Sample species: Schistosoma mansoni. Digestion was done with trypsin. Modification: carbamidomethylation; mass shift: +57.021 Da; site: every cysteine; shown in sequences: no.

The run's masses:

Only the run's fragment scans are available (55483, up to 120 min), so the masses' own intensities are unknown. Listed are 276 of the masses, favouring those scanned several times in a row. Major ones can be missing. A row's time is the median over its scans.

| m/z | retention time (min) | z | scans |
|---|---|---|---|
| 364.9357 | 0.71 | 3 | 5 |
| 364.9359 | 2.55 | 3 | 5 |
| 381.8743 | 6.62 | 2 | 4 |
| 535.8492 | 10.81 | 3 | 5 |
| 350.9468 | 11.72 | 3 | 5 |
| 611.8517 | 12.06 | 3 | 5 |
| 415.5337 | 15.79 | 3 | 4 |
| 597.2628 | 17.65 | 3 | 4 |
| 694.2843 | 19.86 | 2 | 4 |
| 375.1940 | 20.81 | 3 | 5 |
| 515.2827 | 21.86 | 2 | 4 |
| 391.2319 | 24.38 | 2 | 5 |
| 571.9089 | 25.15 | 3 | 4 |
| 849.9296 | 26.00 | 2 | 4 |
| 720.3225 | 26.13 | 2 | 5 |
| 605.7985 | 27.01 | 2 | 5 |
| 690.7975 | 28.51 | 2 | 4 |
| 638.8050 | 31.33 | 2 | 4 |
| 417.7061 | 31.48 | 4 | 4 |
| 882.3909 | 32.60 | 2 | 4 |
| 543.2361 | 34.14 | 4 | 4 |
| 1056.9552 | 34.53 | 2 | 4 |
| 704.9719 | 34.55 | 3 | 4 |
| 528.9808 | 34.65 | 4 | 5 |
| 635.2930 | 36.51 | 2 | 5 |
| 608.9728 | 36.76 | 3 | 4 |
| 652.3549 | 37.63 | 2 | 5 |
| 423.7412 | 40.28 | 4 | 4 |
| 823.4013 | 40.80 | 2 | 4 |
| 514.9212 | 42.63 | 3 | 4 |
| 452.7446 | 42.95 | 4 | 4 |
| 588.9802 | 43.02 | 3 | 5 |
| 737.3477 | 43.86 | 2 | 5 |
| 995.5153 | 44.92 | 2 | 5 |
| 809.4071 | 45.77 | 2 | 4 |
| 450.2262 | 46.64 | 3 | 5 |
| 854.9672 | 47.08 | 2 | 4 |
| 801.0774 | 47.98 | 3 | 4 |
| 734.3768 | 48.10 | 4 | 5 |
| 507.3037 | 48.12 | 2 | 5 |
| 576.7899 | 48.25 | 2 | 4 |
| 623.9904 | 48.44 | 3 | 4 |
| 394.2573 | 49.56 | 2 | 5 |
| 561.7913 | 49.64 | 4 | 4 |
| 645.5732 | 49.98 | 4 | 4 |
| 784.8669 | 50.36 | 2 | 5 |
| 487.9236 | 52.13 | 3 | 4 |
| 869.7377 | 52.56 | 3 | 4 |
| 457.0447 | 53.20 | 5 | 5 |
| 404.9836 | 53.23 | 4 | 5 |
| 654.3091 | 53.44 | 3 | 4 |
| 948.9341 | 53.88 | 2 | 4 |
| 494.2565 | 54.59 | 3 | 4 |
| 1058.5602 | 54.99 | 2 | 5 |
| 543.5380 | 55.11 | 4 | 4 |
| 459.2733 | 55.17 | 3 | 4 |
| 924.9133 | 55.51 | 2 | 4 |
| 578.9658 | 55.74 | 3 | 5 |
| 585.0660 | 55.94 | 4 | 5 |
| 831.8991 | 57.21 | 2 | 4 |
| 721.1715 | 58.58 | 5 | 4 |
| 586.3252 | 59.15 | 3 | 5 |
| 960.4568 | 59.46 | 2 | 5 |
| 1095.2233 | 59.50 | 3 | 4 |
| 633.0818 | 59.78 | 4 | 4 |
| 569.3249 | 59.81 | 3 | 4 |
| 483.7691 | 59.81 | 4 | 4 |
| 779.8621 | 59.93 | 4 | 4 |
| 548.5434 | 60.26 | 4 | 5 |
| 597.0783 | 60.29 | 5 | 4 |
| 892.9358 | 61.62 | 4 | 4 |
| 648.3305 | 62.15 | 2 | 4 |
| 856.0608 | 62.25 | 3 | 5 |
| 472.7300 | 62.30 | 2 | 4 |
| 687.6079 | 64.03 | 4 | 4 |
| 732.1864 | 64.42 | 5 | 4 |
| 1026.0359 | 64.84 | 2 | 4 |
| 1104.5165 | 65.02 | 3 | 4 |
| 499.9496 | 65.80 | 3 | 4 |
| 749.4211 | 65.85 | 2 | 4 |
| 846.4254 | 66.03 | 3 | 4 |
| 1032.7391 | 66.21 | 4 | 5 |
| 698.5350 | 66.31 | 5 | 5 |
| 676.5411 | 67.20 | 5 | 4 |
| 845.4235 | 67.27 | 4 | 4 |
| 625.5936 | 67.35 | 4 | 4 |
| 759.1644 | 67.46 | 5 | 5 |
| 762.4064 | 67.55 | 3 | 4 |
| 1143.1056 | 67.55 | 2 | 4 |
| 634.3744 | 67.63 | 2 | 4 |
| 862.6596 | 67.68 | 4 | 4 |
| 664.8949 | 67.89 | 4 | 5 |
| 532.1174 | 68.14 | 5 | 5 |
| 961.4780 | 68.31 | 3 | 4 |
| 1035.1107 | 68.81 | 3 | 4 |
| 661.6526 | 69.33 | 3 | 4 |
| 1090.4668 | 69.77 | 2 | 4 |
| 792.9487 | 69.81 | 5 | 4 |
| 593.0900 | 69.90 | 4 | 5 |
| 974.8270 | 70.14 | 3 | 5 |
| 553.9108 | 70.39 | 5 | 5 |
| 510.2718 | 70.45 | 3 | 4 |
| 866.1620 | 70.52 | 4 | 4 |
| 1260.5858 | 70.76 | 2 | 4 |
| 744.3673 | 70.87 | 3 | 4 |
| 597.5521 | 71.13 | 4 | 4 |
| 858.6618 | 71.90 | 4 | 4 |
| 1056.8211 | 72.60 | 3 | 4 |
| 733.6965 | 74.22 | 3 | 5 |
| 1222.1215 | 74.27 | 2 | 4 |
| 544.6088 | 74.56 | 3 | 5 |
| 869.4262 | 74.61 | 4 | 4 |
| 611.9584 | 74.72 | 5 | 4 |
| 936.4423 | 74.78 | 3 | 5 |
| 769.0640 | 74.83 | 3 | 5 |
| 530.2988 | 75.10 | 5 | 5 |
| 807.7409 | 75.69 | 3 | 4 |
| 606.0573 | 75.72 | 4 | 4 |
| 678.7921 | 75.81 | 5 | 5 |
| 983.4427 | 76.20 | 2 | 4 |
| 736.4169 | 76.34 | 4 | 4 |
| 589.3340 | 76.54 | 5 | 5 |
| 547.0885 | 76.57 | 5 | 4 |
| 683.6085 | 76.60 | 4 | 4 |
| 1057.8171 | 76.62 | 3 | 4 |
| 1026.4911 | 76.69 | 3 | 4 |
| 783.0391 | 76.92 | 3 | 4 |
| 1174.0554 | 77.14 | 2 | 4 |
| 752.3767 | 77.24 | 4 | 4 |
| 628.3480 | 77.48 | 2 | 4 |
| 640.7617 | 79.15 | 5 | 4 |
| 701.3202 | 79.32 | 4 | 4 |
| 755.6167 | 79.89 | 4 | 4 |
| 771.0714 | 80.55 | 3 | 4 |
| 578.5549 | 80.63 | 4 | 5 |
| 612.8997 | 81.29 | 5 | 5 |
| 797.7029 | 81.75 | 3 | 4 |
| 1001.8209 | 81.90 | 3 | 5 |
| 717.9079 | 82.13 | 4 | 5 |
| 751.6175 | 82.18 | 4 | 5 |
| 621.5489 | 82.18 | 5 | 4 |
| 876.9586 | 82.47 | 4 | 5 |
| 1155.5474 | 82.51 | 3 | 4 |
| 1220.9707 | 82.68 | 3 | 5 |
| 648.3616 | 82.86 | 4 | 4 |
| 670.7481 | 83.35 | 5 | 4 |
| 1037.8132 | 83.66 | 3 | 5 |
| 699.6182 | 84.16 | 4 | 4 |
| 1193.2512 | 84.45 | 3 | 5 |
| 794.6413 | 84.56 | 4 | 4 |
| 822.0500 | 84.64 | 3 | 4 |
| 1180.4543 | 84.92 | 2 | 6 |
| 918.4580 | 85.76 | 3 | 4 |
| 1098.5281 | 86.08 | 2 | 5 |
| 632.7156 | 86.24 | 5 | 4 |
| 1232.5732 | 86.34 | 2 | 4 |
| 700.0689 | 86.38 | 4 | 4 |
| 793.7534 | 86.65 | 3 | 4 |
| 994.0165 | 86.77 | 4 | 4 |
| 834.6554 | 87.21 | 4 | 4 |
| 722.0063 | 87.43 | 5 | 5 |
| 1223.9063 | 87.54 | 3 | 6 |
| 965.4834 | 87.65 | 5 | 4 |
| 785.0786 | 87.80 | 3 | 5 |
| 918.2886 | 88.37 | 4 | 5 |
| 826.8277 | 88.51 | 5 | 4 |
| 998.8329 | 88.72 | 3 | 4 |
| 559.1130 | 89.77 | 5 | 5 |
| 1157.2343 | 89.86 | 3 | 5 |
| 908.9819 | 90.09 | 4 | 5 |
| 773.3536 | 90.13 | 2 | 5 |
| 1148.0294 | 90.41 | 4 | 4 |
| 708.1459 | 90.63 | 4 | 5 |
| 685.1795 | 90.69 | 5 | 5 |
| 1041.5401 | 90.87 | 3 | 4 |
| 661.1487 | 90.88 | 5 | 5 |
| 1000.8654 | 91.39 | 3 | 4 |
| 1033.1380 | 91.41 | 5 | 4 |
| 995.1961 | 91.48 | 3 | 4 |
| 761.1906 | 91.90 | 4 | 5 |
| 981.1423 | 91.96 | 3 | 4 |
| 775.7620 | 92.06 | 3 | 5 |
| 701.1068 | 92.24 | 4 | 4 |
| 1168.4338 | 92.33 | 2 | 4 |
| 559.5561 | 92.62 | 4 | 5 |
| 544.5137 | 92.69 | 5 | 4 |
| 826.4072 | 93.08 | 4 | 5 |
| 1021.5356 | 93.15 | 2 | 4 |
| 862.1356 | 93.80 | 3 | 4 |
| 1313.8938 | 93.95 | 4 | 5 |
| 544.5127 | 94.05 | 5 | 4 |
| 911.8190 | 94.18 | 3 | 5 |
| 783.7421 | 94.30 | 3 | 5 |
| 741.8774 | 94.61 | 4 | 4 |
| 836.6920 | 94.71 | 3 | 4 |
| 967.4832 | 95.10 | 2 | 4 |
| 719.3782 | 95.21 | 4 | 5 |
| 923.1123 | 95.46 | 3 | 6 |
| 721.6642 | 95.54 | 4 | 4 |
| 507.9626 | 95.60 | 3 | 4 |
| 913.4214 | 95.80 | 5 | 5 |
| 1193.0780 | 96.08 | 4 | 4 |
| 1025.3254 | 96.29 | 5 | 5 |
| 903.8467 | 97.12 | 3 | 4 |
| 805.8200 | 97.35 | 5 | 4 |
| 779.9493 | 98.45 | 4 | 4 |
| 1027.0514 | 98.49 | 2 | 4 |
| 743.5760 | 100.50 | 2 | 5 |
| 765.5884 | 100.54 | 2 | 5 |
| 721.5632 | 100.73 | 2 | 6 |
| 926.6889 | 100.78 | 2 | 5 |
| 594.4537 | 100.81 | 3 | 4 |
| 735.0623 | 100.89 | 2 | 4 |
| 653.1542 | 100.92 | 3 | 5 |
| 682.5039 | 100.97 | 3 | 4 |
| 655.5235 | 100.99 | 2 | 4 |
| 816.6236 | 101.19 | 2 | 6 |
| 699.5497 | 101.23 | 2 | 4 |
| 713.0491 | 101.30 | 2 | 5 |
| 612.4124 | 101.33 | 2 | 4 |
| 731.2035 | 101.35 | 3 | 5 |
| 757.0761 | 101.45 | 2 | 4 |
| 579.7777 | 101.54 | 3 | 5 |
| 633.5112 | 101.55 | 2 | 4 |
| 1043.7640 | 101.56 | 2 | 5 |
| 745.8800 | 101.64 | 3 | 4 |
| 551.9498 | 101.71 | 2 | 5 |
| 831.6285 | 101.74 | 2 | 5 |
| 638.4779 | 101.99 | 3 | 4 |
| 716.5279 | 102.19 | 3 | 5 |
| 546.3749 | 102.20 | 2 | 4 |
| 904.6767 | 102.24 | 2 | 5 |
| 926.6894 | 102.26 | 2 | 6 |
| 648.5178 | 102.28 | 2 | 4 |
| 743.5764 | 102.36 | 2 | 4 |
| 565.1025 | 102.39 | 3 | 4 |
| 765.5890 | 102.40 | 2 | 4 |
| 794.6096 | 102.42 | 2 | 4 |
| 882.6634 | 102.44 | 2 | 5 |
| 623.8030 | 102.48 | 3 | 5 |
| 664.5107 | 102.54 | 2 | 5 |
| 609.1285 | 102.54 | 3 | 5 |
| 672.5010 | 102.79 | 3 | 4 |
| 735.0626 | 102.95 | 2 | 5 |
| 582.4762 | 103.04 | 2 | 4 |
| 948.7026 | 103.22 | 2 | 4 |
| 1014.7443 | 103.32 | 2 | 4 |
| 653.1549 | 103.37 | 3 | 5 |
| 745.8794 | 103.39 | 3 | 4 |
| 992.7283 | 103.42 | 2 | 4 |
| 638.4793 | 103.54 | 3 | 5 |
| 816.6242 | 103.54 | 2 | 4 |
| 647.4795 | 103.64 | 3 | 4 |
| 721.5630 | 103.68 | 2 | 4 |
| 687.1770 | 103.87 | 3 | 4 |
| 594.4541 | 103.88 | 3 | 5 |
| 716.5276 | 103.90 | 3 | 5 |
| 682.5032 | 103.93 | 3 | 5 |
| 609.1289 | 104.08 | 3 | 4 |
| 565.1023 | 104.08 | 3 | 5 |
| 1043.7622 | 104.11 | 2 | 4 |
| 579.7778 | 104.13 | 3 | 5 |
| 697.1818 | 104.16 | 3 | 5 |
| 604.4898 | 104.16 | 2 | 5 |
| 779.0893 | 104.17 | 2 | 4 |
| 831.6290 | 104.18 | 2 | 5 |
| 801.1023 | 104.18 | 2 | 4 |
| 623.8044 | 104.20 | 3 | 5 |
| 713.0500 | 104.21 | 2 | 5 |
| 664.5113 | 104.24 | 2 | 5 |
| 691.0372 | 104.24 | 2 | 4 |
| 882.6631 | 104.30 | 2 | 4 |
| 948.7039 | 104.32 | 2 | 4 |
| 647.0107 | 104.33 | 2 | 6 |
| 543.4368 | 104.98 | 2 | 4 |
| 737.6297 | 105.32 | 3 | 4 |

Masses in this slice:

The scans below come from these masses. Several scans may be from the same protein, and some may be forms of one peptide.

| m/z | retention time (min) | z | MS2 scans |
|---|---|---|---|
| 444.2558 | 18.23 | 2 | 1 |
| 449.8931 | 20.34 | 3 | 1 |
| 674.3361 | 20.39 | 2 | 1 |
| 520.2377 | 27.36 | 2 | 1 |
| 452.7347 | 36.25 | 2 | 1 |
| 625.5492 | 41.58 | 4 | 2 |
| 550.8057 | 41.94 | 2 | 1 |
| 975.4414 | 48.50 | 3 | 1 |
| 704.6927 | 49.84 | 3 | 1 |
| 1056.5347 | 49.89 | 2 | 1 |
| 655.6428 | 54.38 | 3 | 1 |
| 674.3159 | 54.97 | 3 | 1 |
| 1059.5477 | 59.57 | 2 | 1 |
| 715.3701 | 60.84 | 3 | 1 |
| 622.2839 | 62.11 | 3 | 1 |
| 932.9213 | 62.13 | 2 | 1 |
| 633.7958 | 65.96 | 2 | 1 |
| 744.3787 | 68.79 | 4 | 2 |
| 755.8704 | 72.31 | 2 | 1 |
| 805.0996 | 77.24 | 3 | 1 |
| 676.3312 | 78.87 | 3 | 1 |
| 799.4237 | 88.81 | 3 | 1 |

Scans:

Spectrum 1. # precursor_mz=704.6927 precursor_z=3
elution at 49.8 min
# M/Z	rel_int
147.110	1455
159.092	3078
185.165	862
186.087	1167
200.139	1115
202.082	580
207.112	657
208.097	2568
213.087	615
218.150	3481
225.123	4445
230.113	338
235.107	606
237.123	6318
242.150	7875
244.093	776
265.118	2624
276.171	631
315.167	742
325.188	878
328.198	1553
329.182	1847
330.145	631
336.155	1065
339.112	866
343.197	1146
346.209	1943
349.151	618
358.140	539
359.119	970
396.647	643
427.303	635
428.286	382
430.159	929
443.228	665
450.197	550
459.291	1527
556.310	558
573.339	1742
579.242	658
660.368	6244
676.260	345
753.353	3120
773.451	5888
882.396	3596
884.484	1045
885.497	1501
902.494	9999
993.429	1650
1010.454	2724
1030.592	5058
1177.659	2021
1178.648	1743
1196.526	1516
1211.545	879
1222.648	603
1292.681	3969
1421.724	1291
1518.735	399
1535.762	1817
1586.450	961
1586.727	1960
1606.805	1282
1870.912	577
Peak labels:
| m/z | ion |
|---|---|
| 147.110 | y1 |
| 218.150 | y2 |
| 346.209 | y3 |
| 459.291 | y4 |
| 573.339 | y5 |
| 660.368 | y6 |
| 773.451 | y7 |
| 902.494 | y8 |
| 1030.592 | y9 |
| 1177.659 | y10 |
| 1292.681 | y11 |
| 1421.724 | y12 |
| 1535.762 | y13 |
| 1606.805 | y14 |
| 1870.912 | y16 |
| 242.150 | b2 |
| 343.197 | b3 |
| 200.139 | y2-H2O |
| 328.198 | y3-H2O |
| 329.182 | y3-NH3 |
| 556.310 | y5-NH3 |
| 884.484 | y8-H2O |
| 1518.735 | y13-NH3 |
| 225.123 | b2-NH3 |
| 325.188 | b3-H2O |
| 186.087 | int. AN |
| 202.082 | int. SN |
| 207.112 | int. YA-CO |
| 230.113 | int. QT |
| 235.107 | int. YA |
| 237.123 | int. TY-CO |
| 244.093 | int. NE |
| 265.118 | int. TY |
| 276.171 | int. FK |
| 315.167 | int. LSN |
| 336.155 | int. TYA |
| 349.151 | int. YAN |
| 359.119 | int. NED |
| 430.159 | int. ANED |
| 443.228 | int. SNLQ |
| 450.197 | int. TYAN |
Candidate: LQTYANEDFKELSNLQAK
P(correct): 99%

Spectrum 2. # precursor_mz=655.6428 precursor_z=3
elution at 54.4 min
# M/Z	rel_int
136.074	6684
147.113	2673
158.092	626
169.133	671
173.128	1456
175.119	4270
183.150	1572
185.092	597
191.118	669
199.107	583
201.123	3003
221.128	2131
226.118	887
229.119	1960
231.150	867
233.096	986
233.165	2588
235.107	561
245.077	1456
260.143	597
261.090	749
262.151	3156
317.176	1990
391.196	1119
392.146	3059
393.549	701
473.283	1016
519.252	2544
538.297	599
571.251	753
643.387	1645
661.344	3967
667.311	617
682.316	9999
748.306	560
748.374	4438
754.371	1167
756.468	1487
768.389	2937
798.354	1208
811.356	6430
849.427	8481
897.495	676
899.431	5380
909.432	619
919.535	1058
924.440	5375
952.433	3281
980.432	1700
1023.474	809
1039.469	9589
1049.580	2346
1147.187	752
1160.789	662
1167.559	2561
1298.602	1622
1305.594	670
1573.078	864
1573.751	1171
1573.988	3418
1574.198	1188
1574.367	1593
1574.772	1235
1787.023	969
Peak labels:
| m/z | ion |
|---|---|
| 175.119 | y1 |
| 262.151 | y2 |
| 519.252 | y4 |
| 682.316 | y5 |
| 811.356 | y6 |
| 924.440 | y7 |
| 1039.469 | y8 |
| 1167.559 | y9 |
| 1298.602 | y10 |
| 391.196 | b3 |
| 667.311 | b5 |
| 798.354 | b6 |
| 158.092 | y1-NH3 |
| 201.123 | int. DL-CO |
| 229.119 | int. DL |
| 245.077 | int. DE |
| 260.143 | int. MK |
| 392.146 | int. FDE |
| 136.074 | Imm-Y |
Candidate: KFDEFMKDLEYQESR
P(correct): 99%

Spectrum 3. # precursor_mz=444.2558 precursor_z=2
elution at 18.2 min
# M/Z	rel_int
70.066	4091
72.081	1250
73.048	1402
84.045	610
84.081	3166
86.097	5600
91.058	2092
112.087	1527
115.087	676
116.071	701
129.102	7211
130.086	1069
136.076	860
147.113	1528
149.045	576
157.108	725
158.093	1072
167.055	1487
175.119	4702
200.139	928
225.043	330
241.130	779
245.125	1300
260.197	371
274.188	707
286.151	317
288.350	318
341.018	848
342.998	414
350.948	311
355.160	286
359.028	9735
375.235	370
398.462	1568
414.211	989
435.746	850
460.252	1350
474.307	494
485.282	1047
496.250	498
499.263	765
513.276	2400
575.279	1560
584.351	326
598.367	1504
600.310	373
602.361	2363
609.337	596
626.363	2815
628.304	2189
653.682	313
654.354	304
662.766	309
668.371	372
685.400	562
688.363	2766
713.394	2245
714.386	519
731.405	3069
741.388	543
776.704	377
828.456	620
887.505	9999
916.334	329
Peak labels:
| m/z | ion |
|---|---|
| 175.119 | y1 |
| 375.235 | y3 |
| 474.307 | y4 |
| 602.361 | y5 |
| 731.405 | y6 |
| 286.151 | b2 |
| 414.211 | b3 |
| 513.276 | b4 |
| 626.363 | b5 |
| 713.394 | b6 |
| 157.108 | y1-H2O |
| 158.093 | y1-NH3 |
| 245.125 | y2-NH3 |
| 584.351 | y5-H2O |
| 496.250 | b4-NH3 |
| 609.337 | b5-NH3 |
| 485.282 | a4 |
| 598.367 | a5 |
| 685.400 | a6 |
| 435.746 | p-NH3++ |
| 887.505 | p |
| 72.081 | Imm-V |
| 84.045 | Imm-E-H2O |
| 86.097 | Imm-L/I |
| 112.087 | Imm-R-NH3 |
Candidate: REQVLSR
P(correct): 99%

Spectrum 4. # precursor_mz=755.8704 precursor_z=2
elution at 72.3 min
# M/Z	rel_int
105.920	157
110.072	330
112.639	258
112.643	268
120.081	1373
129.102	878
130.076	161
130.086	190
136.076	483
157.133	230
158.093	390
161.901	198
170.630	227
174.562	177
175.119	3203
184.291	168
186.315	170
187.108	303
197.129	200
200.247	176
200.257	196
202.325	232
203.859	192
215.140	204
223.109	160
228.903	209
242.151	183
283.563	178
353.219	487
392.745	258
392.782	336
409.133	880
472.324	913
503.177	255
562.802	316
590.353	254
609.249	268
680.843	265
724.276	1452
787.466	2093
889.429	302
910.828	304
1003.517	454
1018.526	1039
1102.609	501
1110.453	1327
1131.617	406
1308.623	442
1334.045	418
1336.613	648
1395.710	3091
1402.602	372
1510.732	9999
Peak labels:
| m/z | ion |
|---|---|
| 175.119 | y1 |
| 472.324 | y4 |
| 787.466 | y7 |
| 1102.609 | y10 |
| 1395.710 | y13 |
| 409.133 | b4 |
| 609.249 | b6 |
| 724.276 | b7 |
| 1110.453 | b11 |
| 1336.613 | b13 |
| 158.093 | y1-NH3 |
| 187.108 | a2 |
| 1308.623 | a13 |
| 1510.732 | p |
Candidate: DVGDSLDSVEALIR with a sodium ion in place of a proton (+21.982 Da) (unlocalised)
P(correct): 90%

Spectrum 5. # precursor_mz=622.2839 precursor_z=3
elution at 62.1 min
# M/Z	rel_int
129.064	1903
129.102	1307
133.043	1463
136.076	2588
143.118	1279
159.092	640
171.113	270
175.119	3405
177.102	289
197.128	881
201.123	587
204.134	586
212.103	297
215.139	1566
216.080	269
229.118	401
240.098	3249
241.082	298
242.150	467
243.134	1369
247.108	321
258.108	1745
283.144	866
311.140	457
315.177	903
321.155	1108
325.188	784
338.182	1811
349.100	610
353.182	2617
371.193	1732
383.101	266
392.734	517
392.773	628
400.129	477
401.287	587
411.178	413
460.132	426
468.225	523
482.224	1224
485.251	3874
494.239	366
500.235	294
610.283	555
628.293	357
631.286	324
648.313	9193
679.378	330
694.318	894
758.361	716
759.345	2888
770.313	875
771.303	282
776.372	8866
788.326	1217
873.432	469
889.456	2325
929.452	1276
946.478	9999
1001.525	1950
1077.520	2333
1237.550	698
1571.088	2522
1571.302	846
Peak labels:
| m/z | ion |
|---|---|
| 175.119 | y1 |
| 338.182 | y2 |
| 485.251 | y3 |
| 648.313 | y4 |
| 776.372 | y5 |
| 889.456 | y6 |
| 946.478 | y7 |
| 1077.520 | y8 |
| 1237.550 | y9 |
| 258.108 | b2 |
| 371.193 | b3 |
| 500.235 | b4 |
| 628.293 | b5 |
| 788.326 | b6 |
| 321.155 | y2-NH3 |
| 468.225 | y3-NH3 |
| 631.286 | y4-NH3 |
| 759.345 | y5-NH3 |
| 929.452 | y7-NH3 |
| 240.098 | b2-H2O |
| 241.082 | b2-NH3 |
| 353.182 | b3-H2O |
| 482.224 | b4-H2O |
| 610.283 | b5-H2O |
| 770.313 | b6-H2O |
| 771.303 | b6-NH3 |
| 143.118 | int. GL-CO |
| 171.113 | int. GL |
| 215.139 | int. LE-CO |
| 242.150 | int. QL |
| 243.134 | int. LE |
| 283.144 | int. YF-CO |
| 311.140 | int. YF |
| 349.100 | int. CMG |
| 133.043 | Imm-C(cam) |
| 136.076 | Imm-Y |
Candidate: EQLEQCMGLQYFYR
P(correct): 99%

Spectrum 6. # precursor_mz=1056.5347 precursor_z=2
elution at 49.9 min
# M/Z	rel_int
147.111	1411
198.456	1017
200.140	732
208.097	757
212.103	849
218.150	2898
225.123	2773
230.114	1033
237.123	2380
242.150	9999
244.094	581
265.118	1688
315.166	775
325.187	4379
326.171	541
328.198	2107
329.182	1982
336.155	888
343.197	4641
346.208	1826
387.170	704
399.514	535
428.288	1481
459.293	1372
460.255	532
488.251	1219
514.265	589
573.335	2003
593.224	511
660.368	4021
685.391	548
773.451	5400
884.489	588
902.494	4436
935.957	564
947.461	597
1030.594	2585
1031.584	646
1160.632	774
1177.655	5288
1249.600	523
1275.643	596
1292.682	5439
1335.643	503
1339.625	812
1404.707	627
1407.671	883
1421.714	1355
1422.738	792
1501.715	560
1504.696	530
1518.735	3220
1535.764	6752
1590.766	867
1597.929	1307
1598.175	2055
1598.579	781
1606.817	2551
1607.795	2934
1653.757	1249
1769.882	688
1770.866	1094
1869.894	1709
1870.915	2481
Same neutral mass as scan 1, at another charge and at about the same time. Shared peaks include scan 1's y8, y9, y10, y11, y12, y13, y14 and y16.
Peak labels:
| m/z | ion |
|---|---|
| 147.111 | y1 |
| 218.150 | y2 |
| 346.208 | y3 |
| 459.293 | y4 |
| 573.335 | y5 |
| 660.368 | y6 |
| 773.451 | y7 |
| 902.494 | y8 |
| 1030.594 | y9 |
| 1177.655 | y10 |
| 1292.682 | y11 |
| 1421.714 | y12 |
| 1535.764 | y13 |
| 1606.817 | y14 |
| 1769.882 | y15 |
| 1870.915 | y16 |
| 935.957 | y16++ |
| 242.150 | b2 |
| 343.197 | b3 |
| 1339.625 | b11 |
| 1653.757 | b14 |
| 200.140 | y2-H2O |
| 328.198 | y3-H2O |
| 329.182 | y3-NH3 |
| 884.489 | y8-H2O |
| 1160.632 | y10-NH3 |
| 1404.707 | y12-NH3 |
| 1518.735 | y13-NH3 |
| 225.123 | b2-NH3 |
| 325.187 | b3-H2O |
| 326.171 | b3-NH3 |
| 488.251 | b4-H2O |
| 212.103 | int. QT-H2O |
| 230.114 | int. QT |
| 237.123 | int. TY-CO |
| 244.094 | int. NE |
| 265.118 | int. TY |
| 315.166 | int. LSN |
| 336.155 | int. TYA |
Candidate: LQTYANEDFKELSNLQAK
P(correct): 99%

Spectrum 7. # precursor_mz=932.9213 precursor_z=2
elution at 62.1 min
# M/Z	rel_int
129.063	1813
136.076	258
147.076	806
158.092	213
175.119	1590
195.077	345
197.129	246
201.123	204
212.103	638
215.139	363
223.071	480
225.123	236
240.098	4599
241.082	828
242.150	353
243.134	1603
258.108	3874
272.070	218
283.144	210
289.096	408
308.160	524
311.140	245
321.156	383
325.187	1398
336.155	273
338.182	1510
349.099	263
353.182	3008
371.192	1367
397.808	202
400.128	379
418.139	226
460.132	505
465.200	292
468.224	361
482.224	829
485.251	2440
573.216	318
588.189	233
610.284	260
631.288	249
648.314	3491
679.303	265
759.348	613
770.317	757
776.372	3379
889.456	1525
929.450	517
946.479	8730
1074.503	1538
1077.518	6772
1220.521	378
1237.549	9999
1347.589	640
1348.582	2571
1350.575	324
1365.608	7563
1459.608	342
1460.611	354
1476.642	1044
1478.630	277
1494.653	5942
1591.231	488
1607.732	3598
Same neutral mass as scan 5, in a different charge state and at about the same time. The peaks in common include that scan's y2, y3, y4, y5, y6, y7, y8 and y9.
Peak labels:
| m/z | ion |
|---|---|
| 175.119 | y1 |
| 338.182 | y2 |
| 485.251 | y3 |
| 648.314 | y4 |
| 776.372 | y5 |
| 889.456 | y6 |
| 946.479 | y7 |
| 1077.518 | y8 |
| 1237.549 | y9 |
| 1365.608 | y10 |
| 1494.653 | y11 |
| 1607.732 | y12 |
| 258.108 | b2 |
| 371.192 | b3 |
| 158.092 | y1-NH3 |
| 321.156 | y2-NH3 |
| 468.224 | y3-NH3 |
| 631.288 | y4-NH3 |
| 759.348 | y5-NH3 |
| 929.450 | y7-NH3 |
| 1220.521 | y9-NH3 |
| 1348.582 | y10-NH3 |
| 1476.642 | y11-H2O |
| 240.098 | b2-H2O |
| 241.082 | b2-NH3 |
| 353.182 | b3-H2O |
| 482.224 | b4-H2O |
| 610.284 | b5-H2O |
| 770.317 | b6-H2O |
| 215.139 | int. LE-CO |
| 225.123 | int. LE-H2O |
| 242.150 | int. QL |
| 243.134 | int. LE |
| 283.144 | int. YF-CO |
| 289.096 | int. QC |
| 311.140 | int. YF |
| 349.099 | int. CMG |
| 400.128 | int. EQC-H2O |
| 418.139 | int. EQC |
| 136.076 | Imm-Y |
Candidate: EQLEQCMGLQYFYR
P(correct): 99%

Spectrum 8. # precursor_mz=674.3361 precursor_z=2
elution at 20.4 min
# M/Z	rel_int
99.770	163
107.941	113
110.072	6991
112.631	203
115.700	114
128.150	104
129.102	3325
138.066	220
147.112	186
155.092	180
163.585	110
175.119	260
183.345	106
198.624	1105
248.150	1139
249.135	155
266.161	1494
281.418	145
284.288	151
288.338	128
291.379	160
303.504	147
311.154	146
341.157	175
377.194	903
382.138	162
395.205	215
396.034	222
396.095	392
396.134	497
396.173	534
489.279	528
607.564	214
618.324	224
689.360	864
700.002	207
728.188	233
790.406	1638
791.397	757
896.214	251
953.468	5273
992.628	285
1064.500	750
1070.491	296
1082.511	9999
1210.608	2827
Peak labels:
| m/z | ion |
|---|---|
| 175.119 | y1 |
| 489.279 | y4 |
| 618.324 | y5 |
| 689.360 | y6 |
| 790.406 | y7 |
| 953.468 | y8 |
| 1082.511 | y9 |
| 1210.608 | y10 |
| 266.161 | b2 |
| 395.205 | b3 |
| 1064.500 | y9-H2O |
| 248.150 | b2-H2O |
| 249.135 | b2-NH3 |
| 377.194 | b3-H2O |
| 110.072 | Imm-H |
Candidate: HKEYTAEINSR
P(correct): 99%

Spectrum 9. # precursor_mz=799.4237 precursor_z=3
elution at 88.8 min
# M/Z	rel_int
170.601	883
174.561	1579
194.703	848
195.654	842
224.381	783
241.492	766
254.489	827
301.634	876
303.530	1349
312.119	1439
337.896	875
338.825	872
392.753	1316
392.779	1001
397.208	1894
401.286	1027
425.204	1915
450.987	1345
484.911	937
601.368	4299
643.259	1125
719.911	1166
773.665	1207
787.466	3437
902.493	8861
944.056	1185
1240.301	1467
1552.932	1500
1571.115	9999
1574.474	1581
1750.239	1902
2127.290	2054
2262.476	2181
Peak labels:
| m/z | ion |
|---|---|
| 401.286 | y3 |
| 601.368 | y5 |
| 787.466 | y7 |
| 902.493 | y8 |
| 312.119 | b3 |
| 425.204 | b4 |
| 397.208 | a4 |
Candidate: [-17.0265]-QEALLEIKDVGDSLDSVEALIR
P(correct): 90%

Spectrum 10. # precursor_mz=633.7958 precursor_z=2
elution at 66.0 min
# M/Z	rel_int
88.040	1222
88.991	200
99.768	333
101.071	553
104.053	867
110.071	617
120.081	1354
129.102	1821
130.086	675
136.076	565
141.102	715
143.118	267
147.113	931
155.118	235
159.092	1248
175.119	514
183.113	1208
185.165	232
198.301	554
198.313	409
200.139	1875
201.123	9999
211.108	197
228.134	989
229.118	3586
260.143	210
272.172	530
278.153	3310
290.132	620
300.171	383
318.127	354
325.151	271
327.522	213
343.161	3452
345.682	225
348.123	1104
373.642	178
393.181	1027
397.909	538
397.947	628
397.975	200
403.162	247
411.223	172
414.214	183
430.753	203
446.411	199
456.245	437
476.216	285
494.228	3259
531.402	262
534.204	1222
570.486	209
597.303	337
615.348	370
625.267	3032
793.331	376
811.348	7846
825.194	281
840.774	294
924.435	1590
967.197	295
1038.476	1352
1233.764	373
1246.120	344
Peak labels:
| m/z | ion |
|---|---|
| 147.113 | y1 |
| 278.153 | y2 |
| 393.181 | y3 |
| 494.228 | y4 |
| 625.267 | y5 |
| 811.348 | y6 |
| 924.435 | y7 |
| 1038.476 | y8 |
| 229.118 | b2 |
| 343.161 | b3 |
| 456.245 | b4 |
| 129.102 | y1-H2O |
| 130.086 | y1-NH3 |
| 260.143 | y2-H2O |
| 476.216 | y4-H2O |
| 793.331 | y6-H2O |
| 211.108 | b2-H2O |
| 325.151 | b3-H2O |
| 88.040 | a1 |
| 201.123 | a2 |
| 200.139 | int. LN-CO |
| 228.134 | int. LN |
| 290.132 | int. WM-CO |
| 300.171 | int. IW |
| 318.127 | int. WM |
| 348.123 | int. MTD |
| 414.214 | int. NIW |
| 534.204 | int. WMTD |
| 104.053 | Imm-M |
| 159.092 | Imm-W |
Candidate: DLNIWMTDMK
P(correct): 99%

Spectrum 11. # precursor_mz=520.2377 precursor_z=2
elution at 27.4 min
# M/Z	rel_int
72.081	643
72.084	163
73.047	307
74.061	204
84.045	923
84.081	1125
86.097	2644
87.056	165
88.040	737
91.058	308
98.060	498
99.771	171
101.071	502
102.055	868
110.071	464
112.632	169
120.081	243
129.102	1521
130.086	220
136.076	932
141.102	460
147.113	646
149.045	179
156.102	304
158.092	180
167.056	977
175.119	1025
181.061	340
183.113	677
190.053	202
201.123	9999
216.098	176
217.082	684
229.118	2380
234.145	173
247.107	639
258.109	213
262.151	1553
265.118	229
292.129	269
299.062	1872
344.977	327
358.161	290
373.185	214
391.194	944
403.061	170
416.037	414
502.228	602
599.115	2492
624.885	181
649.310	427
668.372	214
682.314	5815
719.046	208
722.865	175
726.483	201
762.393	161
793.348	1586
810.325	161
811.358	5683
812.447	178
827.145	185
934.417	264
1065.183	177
Compared with scan 2, the neutral mass is about 925.45 Da lighter. Shared peaks include that scan's y1, y2, y5 and y6.
Peak labels:
| m/z | ion |
|---|---|
| 175.119 | y1 |
| 262.151 | y2 |
| 391.194 | y3 |
| 682.314 | y5 |
| 811.358 | y6 |
| 229.118 | b2 |
| 358.161 | b3 |
| 158.092 | y1-NH3 |
| 373.185 | y3-H2O |
| 502.228 | y4-NH3 |
| 793.348 | y6-H2O |
| 88.040 | a1 |
| 201.123 | a2 |
| 217.082 | int. ES |
| 258.109 | int. QE |
| 292.129 | int. YQ |
| 84.045 | Imm-E-H2O |
| 86.097 | Imm-L/I |
| 101.071 | Imm-Q |
| 102.055 | Imm-E |
| 136.076 | Imm-Y |
Candidate: DLEYQESR
P(correct): 99%

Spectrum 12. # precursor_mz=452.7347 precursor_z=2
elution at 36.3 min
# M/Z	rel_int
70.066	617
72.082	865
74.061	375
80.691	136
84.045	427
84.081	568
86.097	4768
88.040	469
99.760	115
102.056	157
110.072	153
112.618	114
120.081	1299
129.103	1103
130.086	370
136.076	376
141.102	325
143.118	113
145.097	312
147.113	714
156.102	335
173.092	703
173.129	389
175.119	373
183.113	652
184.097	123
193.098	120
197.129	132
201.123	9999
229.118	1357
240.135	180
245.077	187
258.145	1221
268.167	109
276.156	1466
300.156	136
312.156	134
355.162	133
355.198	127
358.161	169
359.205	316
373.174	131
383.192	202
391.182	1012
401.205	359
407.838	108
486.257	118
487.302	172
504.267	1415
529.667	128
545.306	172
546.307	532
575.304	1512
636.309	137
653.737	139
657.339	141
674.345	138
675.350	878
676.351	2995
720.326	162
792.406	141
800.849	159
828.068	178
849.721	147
Peak labels:
| m/z | ion |
|---|---|
| 147.113 | y1 |
| 276.156 | y2 |
| 391.182 | y3 |
| 504.267 | y4 |
| 575.304 | y5 |
| 676.351 | y6 |
| 229.118 | b2 |
| 401.205 | b4 |
| 129.103 | y1-H2O |
| 130.086 | y1-NH3 |
| 258.145 | y2-H2O |
| 373.174 | y3-H2O |
| 486.257 | y4-H2O |
| 312.156 | b3-H2O |
| 383.192 | b4-H2O |
| 88.040 | a1 |
| 201.123 | a2 |
| 145.097 | int. TA-CO |
| 173.092 | int. TA |
| 245.077 | int. DE |
| 300.156 | int. ALD |
| 358.161 | int. LDE |
| 74.061 | Imm-T |
| 84.045 | Imm-E-H2O |
| 84.081 | Imm-K-NH3 |
| 86.097 | Imm-L/I |
| 102.056 | Imm-E |
Candidate: DLTALDEK
P(correct): 99%

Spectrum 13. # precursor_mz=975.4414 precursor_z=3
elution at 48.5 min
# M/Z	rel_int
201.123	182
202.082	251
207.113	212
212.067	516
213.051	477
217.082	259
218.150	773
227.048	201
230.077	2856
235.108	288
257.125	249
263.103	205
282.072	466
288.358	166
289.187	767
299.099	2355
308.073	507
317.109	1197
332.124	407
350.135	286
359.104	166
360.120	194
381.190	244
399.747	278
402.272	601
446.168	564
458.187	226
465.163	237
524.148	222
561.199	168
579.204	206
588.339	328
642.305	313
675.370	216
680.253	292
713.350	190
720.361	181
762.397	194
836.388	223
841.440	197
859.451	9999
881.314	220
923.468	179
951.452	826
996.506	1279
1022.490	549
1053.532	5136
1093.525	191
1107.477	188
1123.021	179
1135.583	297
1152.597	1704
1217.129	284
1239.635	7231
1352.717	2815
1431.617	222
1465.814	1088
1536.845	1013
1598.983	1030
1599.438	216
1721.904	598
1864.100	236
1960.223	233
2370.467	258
Peak labels:
| m/z | ion |
|---|---|
| 218.150 | y2 |
| 289.187 | y3 |
| 402.272 | y4 |
| 588.339 | y6 |
| 675.370 | y7 |
| 762.397 | y8 |
| 859.451 | y9 |
| 996.506 | y10 |
| 1053.532 | y11 |
| 1152.597 | y12 |
| 1239.635 | y13 |
| 1352.717 | y14 |
| 1465.814 | y15 |
| 1536.845 | y16 |
| 1721.904 | y18 |
| 1123.021 | y22++ |
| 230.077 | b2 |
| 317.109 | b3 |
| 579.204 | b5 |
| 680.253 | b6 |
| 201.123 | y2-NH3 |
| 841.440 | y9-H2O |
| 1135.583 | y12-NH3 |
| 212.067 | b2-H2O |
| 213.051 | b2-NH3 |
| 299.099 | b3-H2O |
| 446.168 | b4-H2O |
| 561.199 | b5-H2O |
| 202.082 | a2 |
| 207.113 | int. SF-CO |
| 217.082 | int. DT |
| 235.108 | int. SF |
| 257.125 | int. GQA |
| 263.103 | int. FD |
| 308.073 | int. CM[+15.9949] |
| 332.124 | int. DSF-H2O |
| 350.135 | int. DSF |
| 381.190 | int. SVGH |
| 458.187 | int. PSSGE |
| 465.163 | int. DSFD |
| 524.148 | int. DTCM[+15.9949] |
Candidate: NDSFDTCM[+15.9949]SEGQALISVGHPSSGEIAAK
P(correct): 99%

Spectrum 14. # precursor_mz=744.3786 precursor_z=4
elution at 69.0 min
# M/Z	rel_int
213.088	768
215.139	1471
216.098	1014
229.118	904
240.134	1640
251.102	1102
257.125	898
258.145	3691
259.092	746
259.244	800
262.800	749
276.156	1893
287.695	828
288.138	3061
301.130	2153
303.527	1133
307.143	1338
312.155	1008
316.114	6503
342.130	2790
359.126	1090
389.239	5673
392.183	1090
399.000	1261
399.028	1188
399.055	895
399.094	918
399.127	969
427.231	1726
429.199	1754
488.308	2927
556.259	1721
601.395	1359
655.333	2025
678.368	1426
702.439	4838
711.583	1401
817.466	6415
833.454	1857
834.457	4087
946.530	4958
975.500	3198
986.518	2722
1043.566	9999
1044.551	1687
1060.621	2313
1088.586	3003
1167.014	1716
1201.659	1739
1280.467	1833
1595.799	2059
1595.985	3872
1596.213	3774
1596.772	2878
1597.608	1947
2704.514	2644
Peak labels:
| m/z | ion |
|---|---|
| 276.156 | y2 |
| 389.239 | y3 |
| 488.308 | y4 |
| 601.395 | y5 |
| 702.439 | y6 |
| 817.466 | y7 |
| 1043.566 | y9 |
| 316.114 | b3 |
| 429.199 | b4 |
| 258.145 | y2-H2O |
| 342.130 | int. PED |
| 392.183 | int. DIY |
| 556.259 | int. PEDTL |
| 655.333 | int. PEDTLV |
Candidate: AEDIYHKADELLKEEFPEDTLVIEK
P(correct): 90%

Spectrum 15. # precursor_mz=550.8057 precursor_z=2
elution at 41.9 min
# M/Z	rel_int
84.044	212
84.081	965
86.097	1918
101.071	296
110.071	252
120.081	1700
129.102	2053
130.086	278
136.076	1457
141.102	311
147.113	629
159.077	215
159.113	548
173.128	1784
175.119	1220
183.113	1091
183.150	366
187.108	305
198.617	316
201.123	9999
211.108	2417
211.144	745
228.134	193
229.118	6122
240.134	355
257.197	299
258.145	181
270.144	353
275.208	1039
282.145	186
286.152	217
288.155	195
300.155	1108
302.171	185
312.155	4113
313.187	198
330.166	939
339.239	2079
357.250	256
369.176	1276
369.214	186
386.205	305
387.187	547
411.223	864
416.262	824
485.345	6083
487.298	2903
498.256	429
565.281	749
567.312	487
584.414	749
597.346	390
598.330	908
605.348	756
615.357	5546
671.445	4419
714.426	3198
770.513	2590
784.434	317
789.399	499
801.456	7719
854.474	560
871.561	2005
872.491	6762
Peak labels:
| m/z | ion |
|---|---|
| 175.119 | y1 |
| 416.262 | y3 |
| 487.298 | y4 |
| 615.357 | y5 |
| 714.426 | y6 |
| 801.456 | y7 |
| 872.491 | y8 |
| 229.118 | b2 |
| 300.155 | b3 |
| 387.187 | b4 |
| 286.152 | y2-NH3 |
| 598.330 | y5-NH3 |
| 784.434 | y7-NH3 |
| 211.108 | b2-H2O |
| 282.145 | b3-H2O |
| 369.176 | b4-H2O |
| 201.123 | a2 |
| 159.077 | int. AS |
| 159.113 | int. SV-CO |
| 187.108 | int. SV |
| 228.134 | int. VQ |
| 240.134 | int. ASV-H2O |
| 258.145 | int. ASV |
| 313.187 | int. QAL |
| 386.205 | int. ASVQ |
| 84.044 | Imm-Q-NH3 |
| 86.097 | Imm-L/I |
| 101.071 | Imm-Q |
Candidate: DLASVQALQR
P(correct): 99%

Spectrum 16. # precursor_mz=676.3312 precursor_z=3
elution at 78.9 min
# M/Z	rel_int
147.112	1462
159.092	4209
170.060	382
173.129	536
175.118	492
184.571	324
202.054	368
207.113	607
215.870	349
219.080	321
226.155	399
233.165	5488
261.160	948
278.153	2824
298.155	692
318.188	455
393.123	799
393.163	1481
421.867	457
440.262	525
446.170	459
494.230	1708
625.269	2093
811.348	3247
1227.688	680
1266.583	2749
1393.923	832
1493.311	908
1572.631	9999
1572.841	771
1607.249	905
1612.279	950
Against scan 10, this peptide measures about 760.39 Da heavier. Recurring here: scan 10's y1, y2, y4, y5 and y6.
Peak labels:
| m/z | ion |
|---|---|
| 147.112 | y1 |
| 278.153 | y2 |
| 494.230 | y4 |
| 625.269 | y5 |
| 811.348 | y6 |
| 1266.583 | y10 |
| 261.160 | b2 |
| 233.165 | a2 |
| 159.092 | Imm-W |
Candidate: FLADWKDLNIWMTDMK
P(correct): 90%

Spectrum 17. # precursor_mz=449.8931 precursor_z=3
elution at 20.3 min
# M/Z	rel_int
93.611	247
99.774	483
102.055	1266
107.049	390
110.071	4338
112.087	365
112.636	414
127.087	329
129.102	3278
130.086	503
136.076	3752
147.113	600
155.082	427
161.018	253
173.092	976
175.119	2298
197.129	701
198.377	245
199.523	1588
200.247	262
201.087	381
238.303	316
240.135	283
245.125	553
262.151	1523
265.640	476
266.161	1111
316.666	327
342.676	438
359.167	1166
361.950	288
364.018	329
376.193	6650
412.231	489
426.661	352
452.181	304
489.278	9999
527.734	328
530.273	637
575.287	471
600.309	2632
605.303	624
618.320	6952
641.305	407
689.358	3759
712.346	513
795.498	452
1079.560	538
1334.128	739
The same neutral mass as scan 8, in a different charge state and at about the same time. Shared peaks include scan 8's b2, y1, y4, y5 and y6.
Peak labels:
| m/z | ion |
|---|---|
| 175.119 | y1 |
| 262.151 | y2 |
| 376.193 | y3 |
| 489.278 | y4 |
| 618.320 | y5 |
| 689.358 | y6 |
| 266.161 | b2 |
| 245.125 | y2-NH3 |
| 359.167 | y3-NH3 |
| 600.309 | y5-H2O |
| 641.305 | b5-H2O |
| 712.346 | b6-H2O |
| 155.082 | int. TA-H2O |
| 173.092 | int. TA |
| 201.087 | int. AE |
| 102.055 | Imm-E |
| 110.071 | Imm-H |
| 112.087 | Imm-R-NH3 |
| 136.076 | Imm-Y |
Candidate: HKEYTAEINSR
P(correct): 99%

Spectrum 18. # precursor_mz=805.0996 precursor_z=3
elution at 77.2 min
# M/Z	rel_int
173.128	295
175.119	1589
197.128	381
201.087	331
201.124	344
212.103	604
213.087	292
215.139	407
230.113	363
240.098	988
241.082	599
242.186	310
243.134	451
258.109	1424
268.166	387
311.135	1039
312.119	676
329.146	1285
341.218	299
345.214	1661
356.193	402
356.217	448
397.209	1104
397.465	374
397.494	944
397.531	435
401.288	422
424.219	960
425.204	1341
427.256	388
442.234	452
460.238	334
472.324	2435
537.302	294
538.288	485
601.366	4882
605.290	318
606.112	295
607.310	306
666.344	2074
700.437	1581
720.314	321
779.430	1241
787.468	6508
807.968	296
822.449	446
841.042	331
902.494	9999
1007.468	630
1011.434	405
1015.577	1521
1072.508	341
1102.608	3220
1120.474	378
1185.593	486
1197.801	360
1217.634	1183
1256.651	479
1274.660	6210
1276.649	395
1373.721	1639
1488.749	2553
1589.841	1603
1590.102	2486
Compared with scan 9, this peptide measures about 17.03 Da heavier. Shared peaks include scan 9's y3, y5, y7 and y8. Shifted by that mass: scan 9's b3 to 329.146, b4 to 442.234.
Peak labels:
| m/z | ion |
|---|---|
| 175.119 | y1 |
| 401.288 | y3 |
| 472.324 | y4 |
| 601.366 | y5 |
| 700.437 | y6 |
| 787.468 | y7 |
| 902.494 | y8 |
| 1015.577 | y9 |
| 1102.608 | y10 |
| 1217.634 | y11 |
| 1274.660 | y12 |
| 1373.721 | y13 |
| 1488.749 | y14 |
| 258.109 | b2 |
| 329.146 | b3 |
| 442.234 | b4 |
| 1256.651 | y12-H2O |
| 240.098 | b2-H2O |
| 241.082 | b2-NH3 |
| 311.135 | b3-H2O |
| 312.119 | b3-NH3 |
| 424.219 | b4-H2O |
| 425.204 | b4-NH3 |
| 537.302 | b5-H2O |
| 538.288 | b5-NH3 |
| 666.344 | b6-H2O |
| 779.430 | b7-H2O |
| 230.113 | a2 |
| 173.128 | int. SL-CO |
| 201.087 | int. EA |
| 201.124 | int. SL |
| 215.139 | int. LE-CO |
| 242.186 | int. IK |
| 243.134 | int. LE |
| 356.217 | int. LLE |
| 427.256 | int. EALL |
Candidate: QEALLEIKDVGDSLDSVEALIR
P(correct): 99%

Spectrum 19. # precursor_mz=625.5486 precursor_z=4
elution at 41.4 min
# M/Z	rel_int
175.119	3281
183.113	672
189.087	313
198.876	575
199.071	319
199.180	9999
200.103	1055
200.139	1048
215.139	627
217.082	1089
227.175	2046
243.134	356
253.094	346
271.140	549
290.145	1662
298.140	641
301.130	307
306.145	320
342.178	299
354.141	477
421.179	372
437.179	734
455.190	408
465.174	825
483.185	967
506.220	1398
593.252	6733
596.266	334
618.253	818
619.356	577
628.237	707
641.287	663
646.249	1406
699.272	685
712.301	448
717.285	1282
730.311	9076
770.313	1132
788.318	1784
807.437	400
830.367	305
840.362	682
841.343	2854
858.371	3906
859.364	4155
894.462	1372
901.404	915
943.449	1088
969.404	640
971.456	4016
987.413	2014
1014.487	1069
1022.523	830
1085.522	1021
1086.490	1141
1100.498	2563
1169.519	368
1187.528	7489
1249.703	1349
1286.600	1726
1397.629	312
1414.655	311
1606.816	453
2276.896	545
Peak labels:
| m/z | ion |
|---|---|
| 175.119 | y1 |
| 290.145 | y2 |
| 506.220 | y4 |
| 593.252 | y5 |
| 730.311 | y6 |
| 858.371 | y7 |
| 971.456 | y8 |
| 1100.498 | y9 |
| 1187.528 | y10 |
| 1286.600 | y11 |
| 1414.655 | y12 |
| 227.175 | b2 |
| 943.449 | b8 |
| 1014.487 | b9 |
| 1085.522 | b10 |
| 712.301 | y6-H2O |
| 840.362 | y7-H2O |
| 841.343 | y7-NH3 |
| 421.179 | y7-NH3++ |
| 1169.519 | y10-H2O |
| 1397.629 | y12-NH3 |
| 199.180 | a2 |
| 189.087 | int. TD-CO |
| 199.071 | int. TD-H2O |
| 200.103 | int. AQ |
| 215.139 | int. IE-CO |
| 217.082 | int. TD |
| 243.134 | int. IE |
| 253.094 | int. DH |
| 271.140 | int. AAQ |
| 301.130 | int. HY |
| 306.145 | int. YAA |
| 342.178 | int. AAAQ |
| 354.141 | int. TDH |
| 483.185 | int. ETDH |
Candidate: LIETDHYAAAQVSELQHSSEDR
P(correct): 99%

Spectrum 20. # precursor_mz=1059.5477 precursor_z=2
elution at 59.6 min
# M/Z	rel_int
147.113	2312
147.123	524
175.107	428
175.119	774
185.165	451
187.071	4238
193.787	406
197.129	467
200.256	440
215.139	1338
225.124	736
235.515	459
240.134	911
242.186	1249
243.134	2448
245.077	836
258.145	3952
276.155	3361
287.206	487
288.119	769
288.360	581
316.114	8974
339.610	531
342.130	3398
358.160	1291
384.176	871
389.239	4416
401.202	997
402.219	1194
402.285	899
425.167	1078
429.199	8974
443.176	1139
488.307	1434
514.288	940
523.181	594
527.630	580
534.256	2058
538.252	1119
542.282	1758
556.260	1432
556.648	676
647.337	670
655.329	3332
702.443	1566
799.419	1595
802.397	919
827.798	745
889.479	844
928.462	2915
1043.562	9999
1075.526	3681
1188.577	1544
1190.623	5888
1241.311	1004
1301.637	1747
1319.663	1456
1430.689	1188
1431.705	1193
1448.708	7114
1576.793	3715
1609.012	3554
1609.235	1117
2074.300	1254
Relative to scan 14, the neutral mass is about 856.40 Da lighter. Recurring here: that scan's y2, y3, y4, y6 and y9.
Peak labels:
| m/z | ion |
|---|---|
| 147.113 | y1 |
| 276.155 | y2 |
| 389.239 | y3 |
| 488.307 | y4 |
| 702.443 | y6 |
| 1043.562 | y9 |
| 1190.623 | y10 |
| 1319.663 | y11 |
| 1448.708 | y12 |
| 187.071 | b2 |
| 316.114 | b3 |
| 429.199 | b4 |
| 542.282 | b5 |
| 799.419 | b7 |
| 928.462 | b8 |
| 1075.526 | b9 |
| 258.145 | y2-H2O |
| 288.119 | a3 |
| 401.202 | a4 |
| 514.288 | a5 |
| 197.129 | int. TL-H2O |
| 215.139 | int. TL |
| 225.124 | int. EL-H2O |
| 242.186 | int. LK |
| 243.134 | int. EL |
| 245.077 | int. DE |
| 342.130 | int. PED |
| 358.160 | int. DEL |
| 443.176 | int. PEDT |
| 534.256 | int. KEEF |
| 556.260 | int. PEDTL |
| 655.329 | int. PEDTLV |
Candidate: ADELLKEEFPEDTLVIEK
P(correct): 99%

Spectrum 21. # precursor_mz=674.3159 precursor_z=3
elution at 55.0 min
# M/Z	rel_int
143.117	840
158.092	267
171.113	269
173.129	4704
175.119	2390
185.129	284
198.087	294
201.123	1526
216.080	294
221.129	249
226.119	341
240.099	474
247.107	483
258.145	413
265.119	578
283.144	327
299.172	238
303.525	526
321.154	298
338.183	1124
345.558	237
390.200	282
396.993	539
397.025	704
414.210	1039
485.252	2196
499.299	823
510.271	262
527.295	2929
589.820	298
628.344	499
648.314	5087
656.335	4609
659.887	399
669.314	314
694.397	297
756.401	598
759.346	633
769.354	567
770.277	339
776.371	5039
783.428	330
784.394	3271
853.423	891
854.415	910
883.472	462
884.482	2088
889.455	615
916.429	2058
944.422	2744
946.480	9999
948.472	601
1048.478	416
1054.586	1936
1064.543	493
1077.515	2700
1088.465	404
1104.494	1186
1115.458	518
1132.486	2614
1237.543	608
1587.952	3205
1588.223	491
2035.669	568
Relative to scan 5, the neutral mass is about 156.10 Da heavier. Recurring here: scan 5's y2, y3, y4, y5, y6, y7, y8 and y9. Shifted by that mass: scan 5's b2 to 414.210 (b3 here), b3 to 527.295 (b4 here), b4 to 656.335 (b5 here), b5 to 784.394 (b6 here), b6 to 944.422 (b7 here).
Peak labels:
| m/z | ion |
|---|---|
| 175.119 | y1 |
| 338.183 | y2 |
| 485.252 | y3 |
| 648.314 | y4 |
| 776.371 | y5 |
| 889.455 | y6 |
| 946.480 | y7 |
| 1077.515 | y8 |
| 1237.543 | y9 |
| 414.210 | b3 |
| 527.295 | b4 |
| 656.335 | b5 |
| 784.394 | b6 |
| 944.422 | b7 |
| 1132.486 | b9 |
| 158.092 | y1-NH3 |
| 321.154 | y2-NH3 |
| 759.346 | y5-NH3 |
| 510.271 | b4-NH3 |
| 1115.458 | b9-NH3 |
| 499.299 | a4 |
| 628.344 | a5 |
| 756.401 | a6 |
| 916.429 | a7 |
| 1104.494 | a9 |
| 143.117 | int. GL-CO |
| 171.113 | int. GL |
| 299.172 | int. GLQ |
Candidate: REQLEQCMGLQYFYR
P(correct): 99%

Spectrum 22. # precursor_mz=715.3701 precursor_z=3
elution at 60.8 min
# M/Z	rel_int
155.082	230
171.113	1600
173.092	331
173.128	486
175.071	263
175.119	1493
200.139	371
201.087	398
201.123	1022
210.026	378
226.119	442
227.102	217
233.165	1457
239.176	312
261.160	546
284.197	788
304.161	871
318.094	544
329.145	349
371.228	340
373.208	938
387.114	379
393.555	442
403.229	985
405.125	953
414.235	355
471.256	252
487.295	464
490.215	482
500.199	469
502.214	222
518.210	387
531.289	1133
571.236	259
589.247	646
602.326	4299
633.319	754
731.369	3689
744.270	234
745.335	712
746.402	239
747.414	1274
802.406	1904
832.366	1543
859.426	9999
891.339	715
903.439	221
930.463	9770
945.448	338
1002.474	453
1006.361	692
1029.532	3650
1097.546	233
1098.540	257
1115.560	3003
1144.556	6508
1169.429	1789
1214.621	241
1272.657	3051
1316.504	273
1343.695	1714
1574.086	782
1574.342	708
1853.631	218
Peak labels:
| m/z | ion |
|---|---|
| 175.119 | y1 |
| 304.161 | y2 |
| 403.229 | y3 |
| 531.289 | y4 |
| 602.326 | y5 |
| 731.369 | y6 |
| 802.406 | y7 |
| 859.426 | y8 |
| 930.463 | y9 |
| 1029.532 | y10 |
| 1144.556 | y11 |
| 1272.657 | y12 |
| 1343.695 | y13 |
| 171.113 | b2 |
| 284.197 | b3 |
| 371.228 | b4 |
| 1115.560 | b11 |
| 1214.621 | b12 |
| 1097.546 | b11-H2O |
| 1098.540 | b11-NH3 |
| 173.092 | int. AE-CO |
| 173.128 | int. IS-CO |
| 175.071 | int. SS |
| 200.139 | int. AK |
| 201.087 | int. AE |
| 201.123 | int. IS |
| 318.094 | int. SDD |
| 329.145 | int. EAQ |
| 405.125 | int. SSDD |
| 414.235 | int. AKDV |
Candidate: GLISSDDLAKDVAGAEAQVER
P(correct): 90%

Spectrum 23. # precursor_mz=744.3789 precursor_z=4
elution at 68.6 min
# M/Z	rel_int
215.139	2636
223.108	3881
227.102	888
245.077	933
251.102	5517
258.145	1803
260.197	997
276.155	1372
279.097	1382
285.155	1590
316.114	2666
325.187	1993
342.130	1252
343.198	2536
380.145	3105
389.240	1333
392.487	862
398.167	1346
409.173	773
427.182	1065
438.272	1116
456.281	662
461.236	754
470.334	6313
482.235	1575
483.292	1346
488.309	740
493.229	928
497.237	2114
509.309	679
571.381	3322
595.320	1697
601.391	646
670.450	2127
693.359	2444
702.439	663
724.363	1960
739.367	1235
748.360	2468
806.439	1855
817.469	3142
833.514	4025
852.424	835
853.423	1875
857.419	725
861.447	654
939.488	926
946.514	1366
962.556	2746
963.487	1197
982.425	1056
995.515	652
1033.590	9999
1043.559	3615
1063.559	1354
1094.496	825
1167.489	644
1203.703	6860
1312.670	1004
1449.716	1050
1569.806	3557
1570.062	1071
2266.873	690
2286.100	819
The same precursor as scan 14 and at about the same time. Shared peaks include scan 14's b3, y2, y3, y4, y5, y6, y7 and y9.
Peak labels:
| m/z | ion |
|---|---|
| 276.155 | y2 |
| 389.240 | y3 |
| 488.309 | y4 |
| 601.391 | y5 |
| 702.439 | y6 |
| 817.469 | y7 |
| 946.514 | y8 |
| 1043.559 | y9 |
| 316.114 | b3 |
| 857.419 | b7 |
| 258.145 | y2-H2O |
Candidate: AEDIYHKADELLKEEFPEDTLVIEK
P(correct): 90%

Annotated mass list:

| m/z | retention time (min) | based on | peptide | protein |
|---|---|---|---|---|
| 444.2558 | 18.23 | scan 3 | REQVLSR | Spectrin alpha chain (A0A5K4F8H0) |
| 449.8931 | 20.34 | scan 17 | HKEYTAEINSR | Spectrin alpha chain (A0A5K4F8H0) |
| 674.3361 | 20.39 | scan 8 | HKEYTAEINSR | Spectrin alpha chain (A0A5K4F8H0) |
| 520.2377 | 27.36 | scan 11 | DLEYQESR | Spectrin alpha chain (A0A5K4F8H0) |
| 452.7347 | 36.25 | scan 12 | DLTALDEK | Spectrin alpha chain (A0A5K4F8H0) |
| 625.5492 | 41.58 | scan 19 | LIETDHYAAAQVSELQHSSEDR | Spectrin alpha chain (A0A5K4F8H0) |
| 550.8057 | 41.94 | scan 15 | DLASVQALQR | Spectrin alpha chain (A0A5K4F8H0) |
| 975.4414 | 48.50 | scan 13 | NDSFDTCM[+15.9949]SEGQALISVGHPSSGEIAAK | Spectrin alpha chain (A0A5K4F8H0) |
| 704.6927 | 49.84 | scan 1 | LQTYANEDFKELSNLQAK | Spectrin alpha chain (A0A5K4F8H0) |
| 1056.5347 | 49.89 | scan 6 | LQTYANEDFKELSNLQAK | Spectrin alpha chain (A0A5K4F8H0) |
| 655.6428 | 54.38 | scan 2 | KFDEFMKDLEYQESR | Spectrin alpha chain (A0A5K4F8H0) |
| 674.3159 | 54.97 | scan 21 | REQLEQCMGLQYFYR | Spectrin alpha chain (A0A5K4F8H0) |
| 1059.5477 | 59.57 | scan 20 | ADELLKEEFPEDTLVIEK | Spectrin alpha chain (A0A5K4F8H0) |
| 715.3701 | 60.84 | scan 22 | GLISSDDLAKDVAGAEAQVER | Spectrin alpha chain (A0A5K4F8H0) |
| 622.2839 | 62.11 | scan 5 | EQLEQCMGLQYFYR | Spectrin alpha chain (A0A5K4F8H0) |
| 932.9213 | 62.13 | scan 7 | EQLEQCMGLQYFYR | Spectrin alpha chain (A0A5K4F8H0) |
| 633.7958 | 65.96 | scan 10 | DLNIWMTDMK | Spectrin alpha chain (A0A5K4F8H0) |
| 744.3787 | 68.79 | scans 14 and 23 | AEDIYHKADELLKEEFPEDTLVIEK | Spectrin alpha chain (A0A5K4F8H0) |
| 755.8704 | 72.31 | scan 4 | DVGDSLDSVEALIR + a sodium ion in place of a proton (+21.982 Da) (site open) | Spectrin alpha chain (A0A5K4F8H0) |
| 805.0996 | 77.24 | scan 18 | QEALLEIKDVGDSLDSVEALIR | Spectrin alpha chain (A0A5K4F8H0) |
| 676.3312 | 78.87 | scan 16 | FLADWKDLNIWMTDMK | Spectrin alpha chain (A0A5K4F8H0) |
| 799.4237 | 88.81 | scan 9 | [-17.0265]-QEALLEIKDVGDSLDSVEALIR | Spectrin alpha chain (A0A5K4F8H0) |

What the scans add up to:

- Scans 1, 2, 3, 4, 5, 6, 7, 8, 9, 10, 11, 12, 13, 14, 15, 16, 17, 18, 19, 20, 21, 22 and 23: 18 peptides of Spectrin alpha chain (A0A5K4F8H0). These scans cover residues 21-27, 66-83, 192-231, 288-297, 305-312, 368-443, 462-476, 488-509 and 535-556 of its 2413 residues.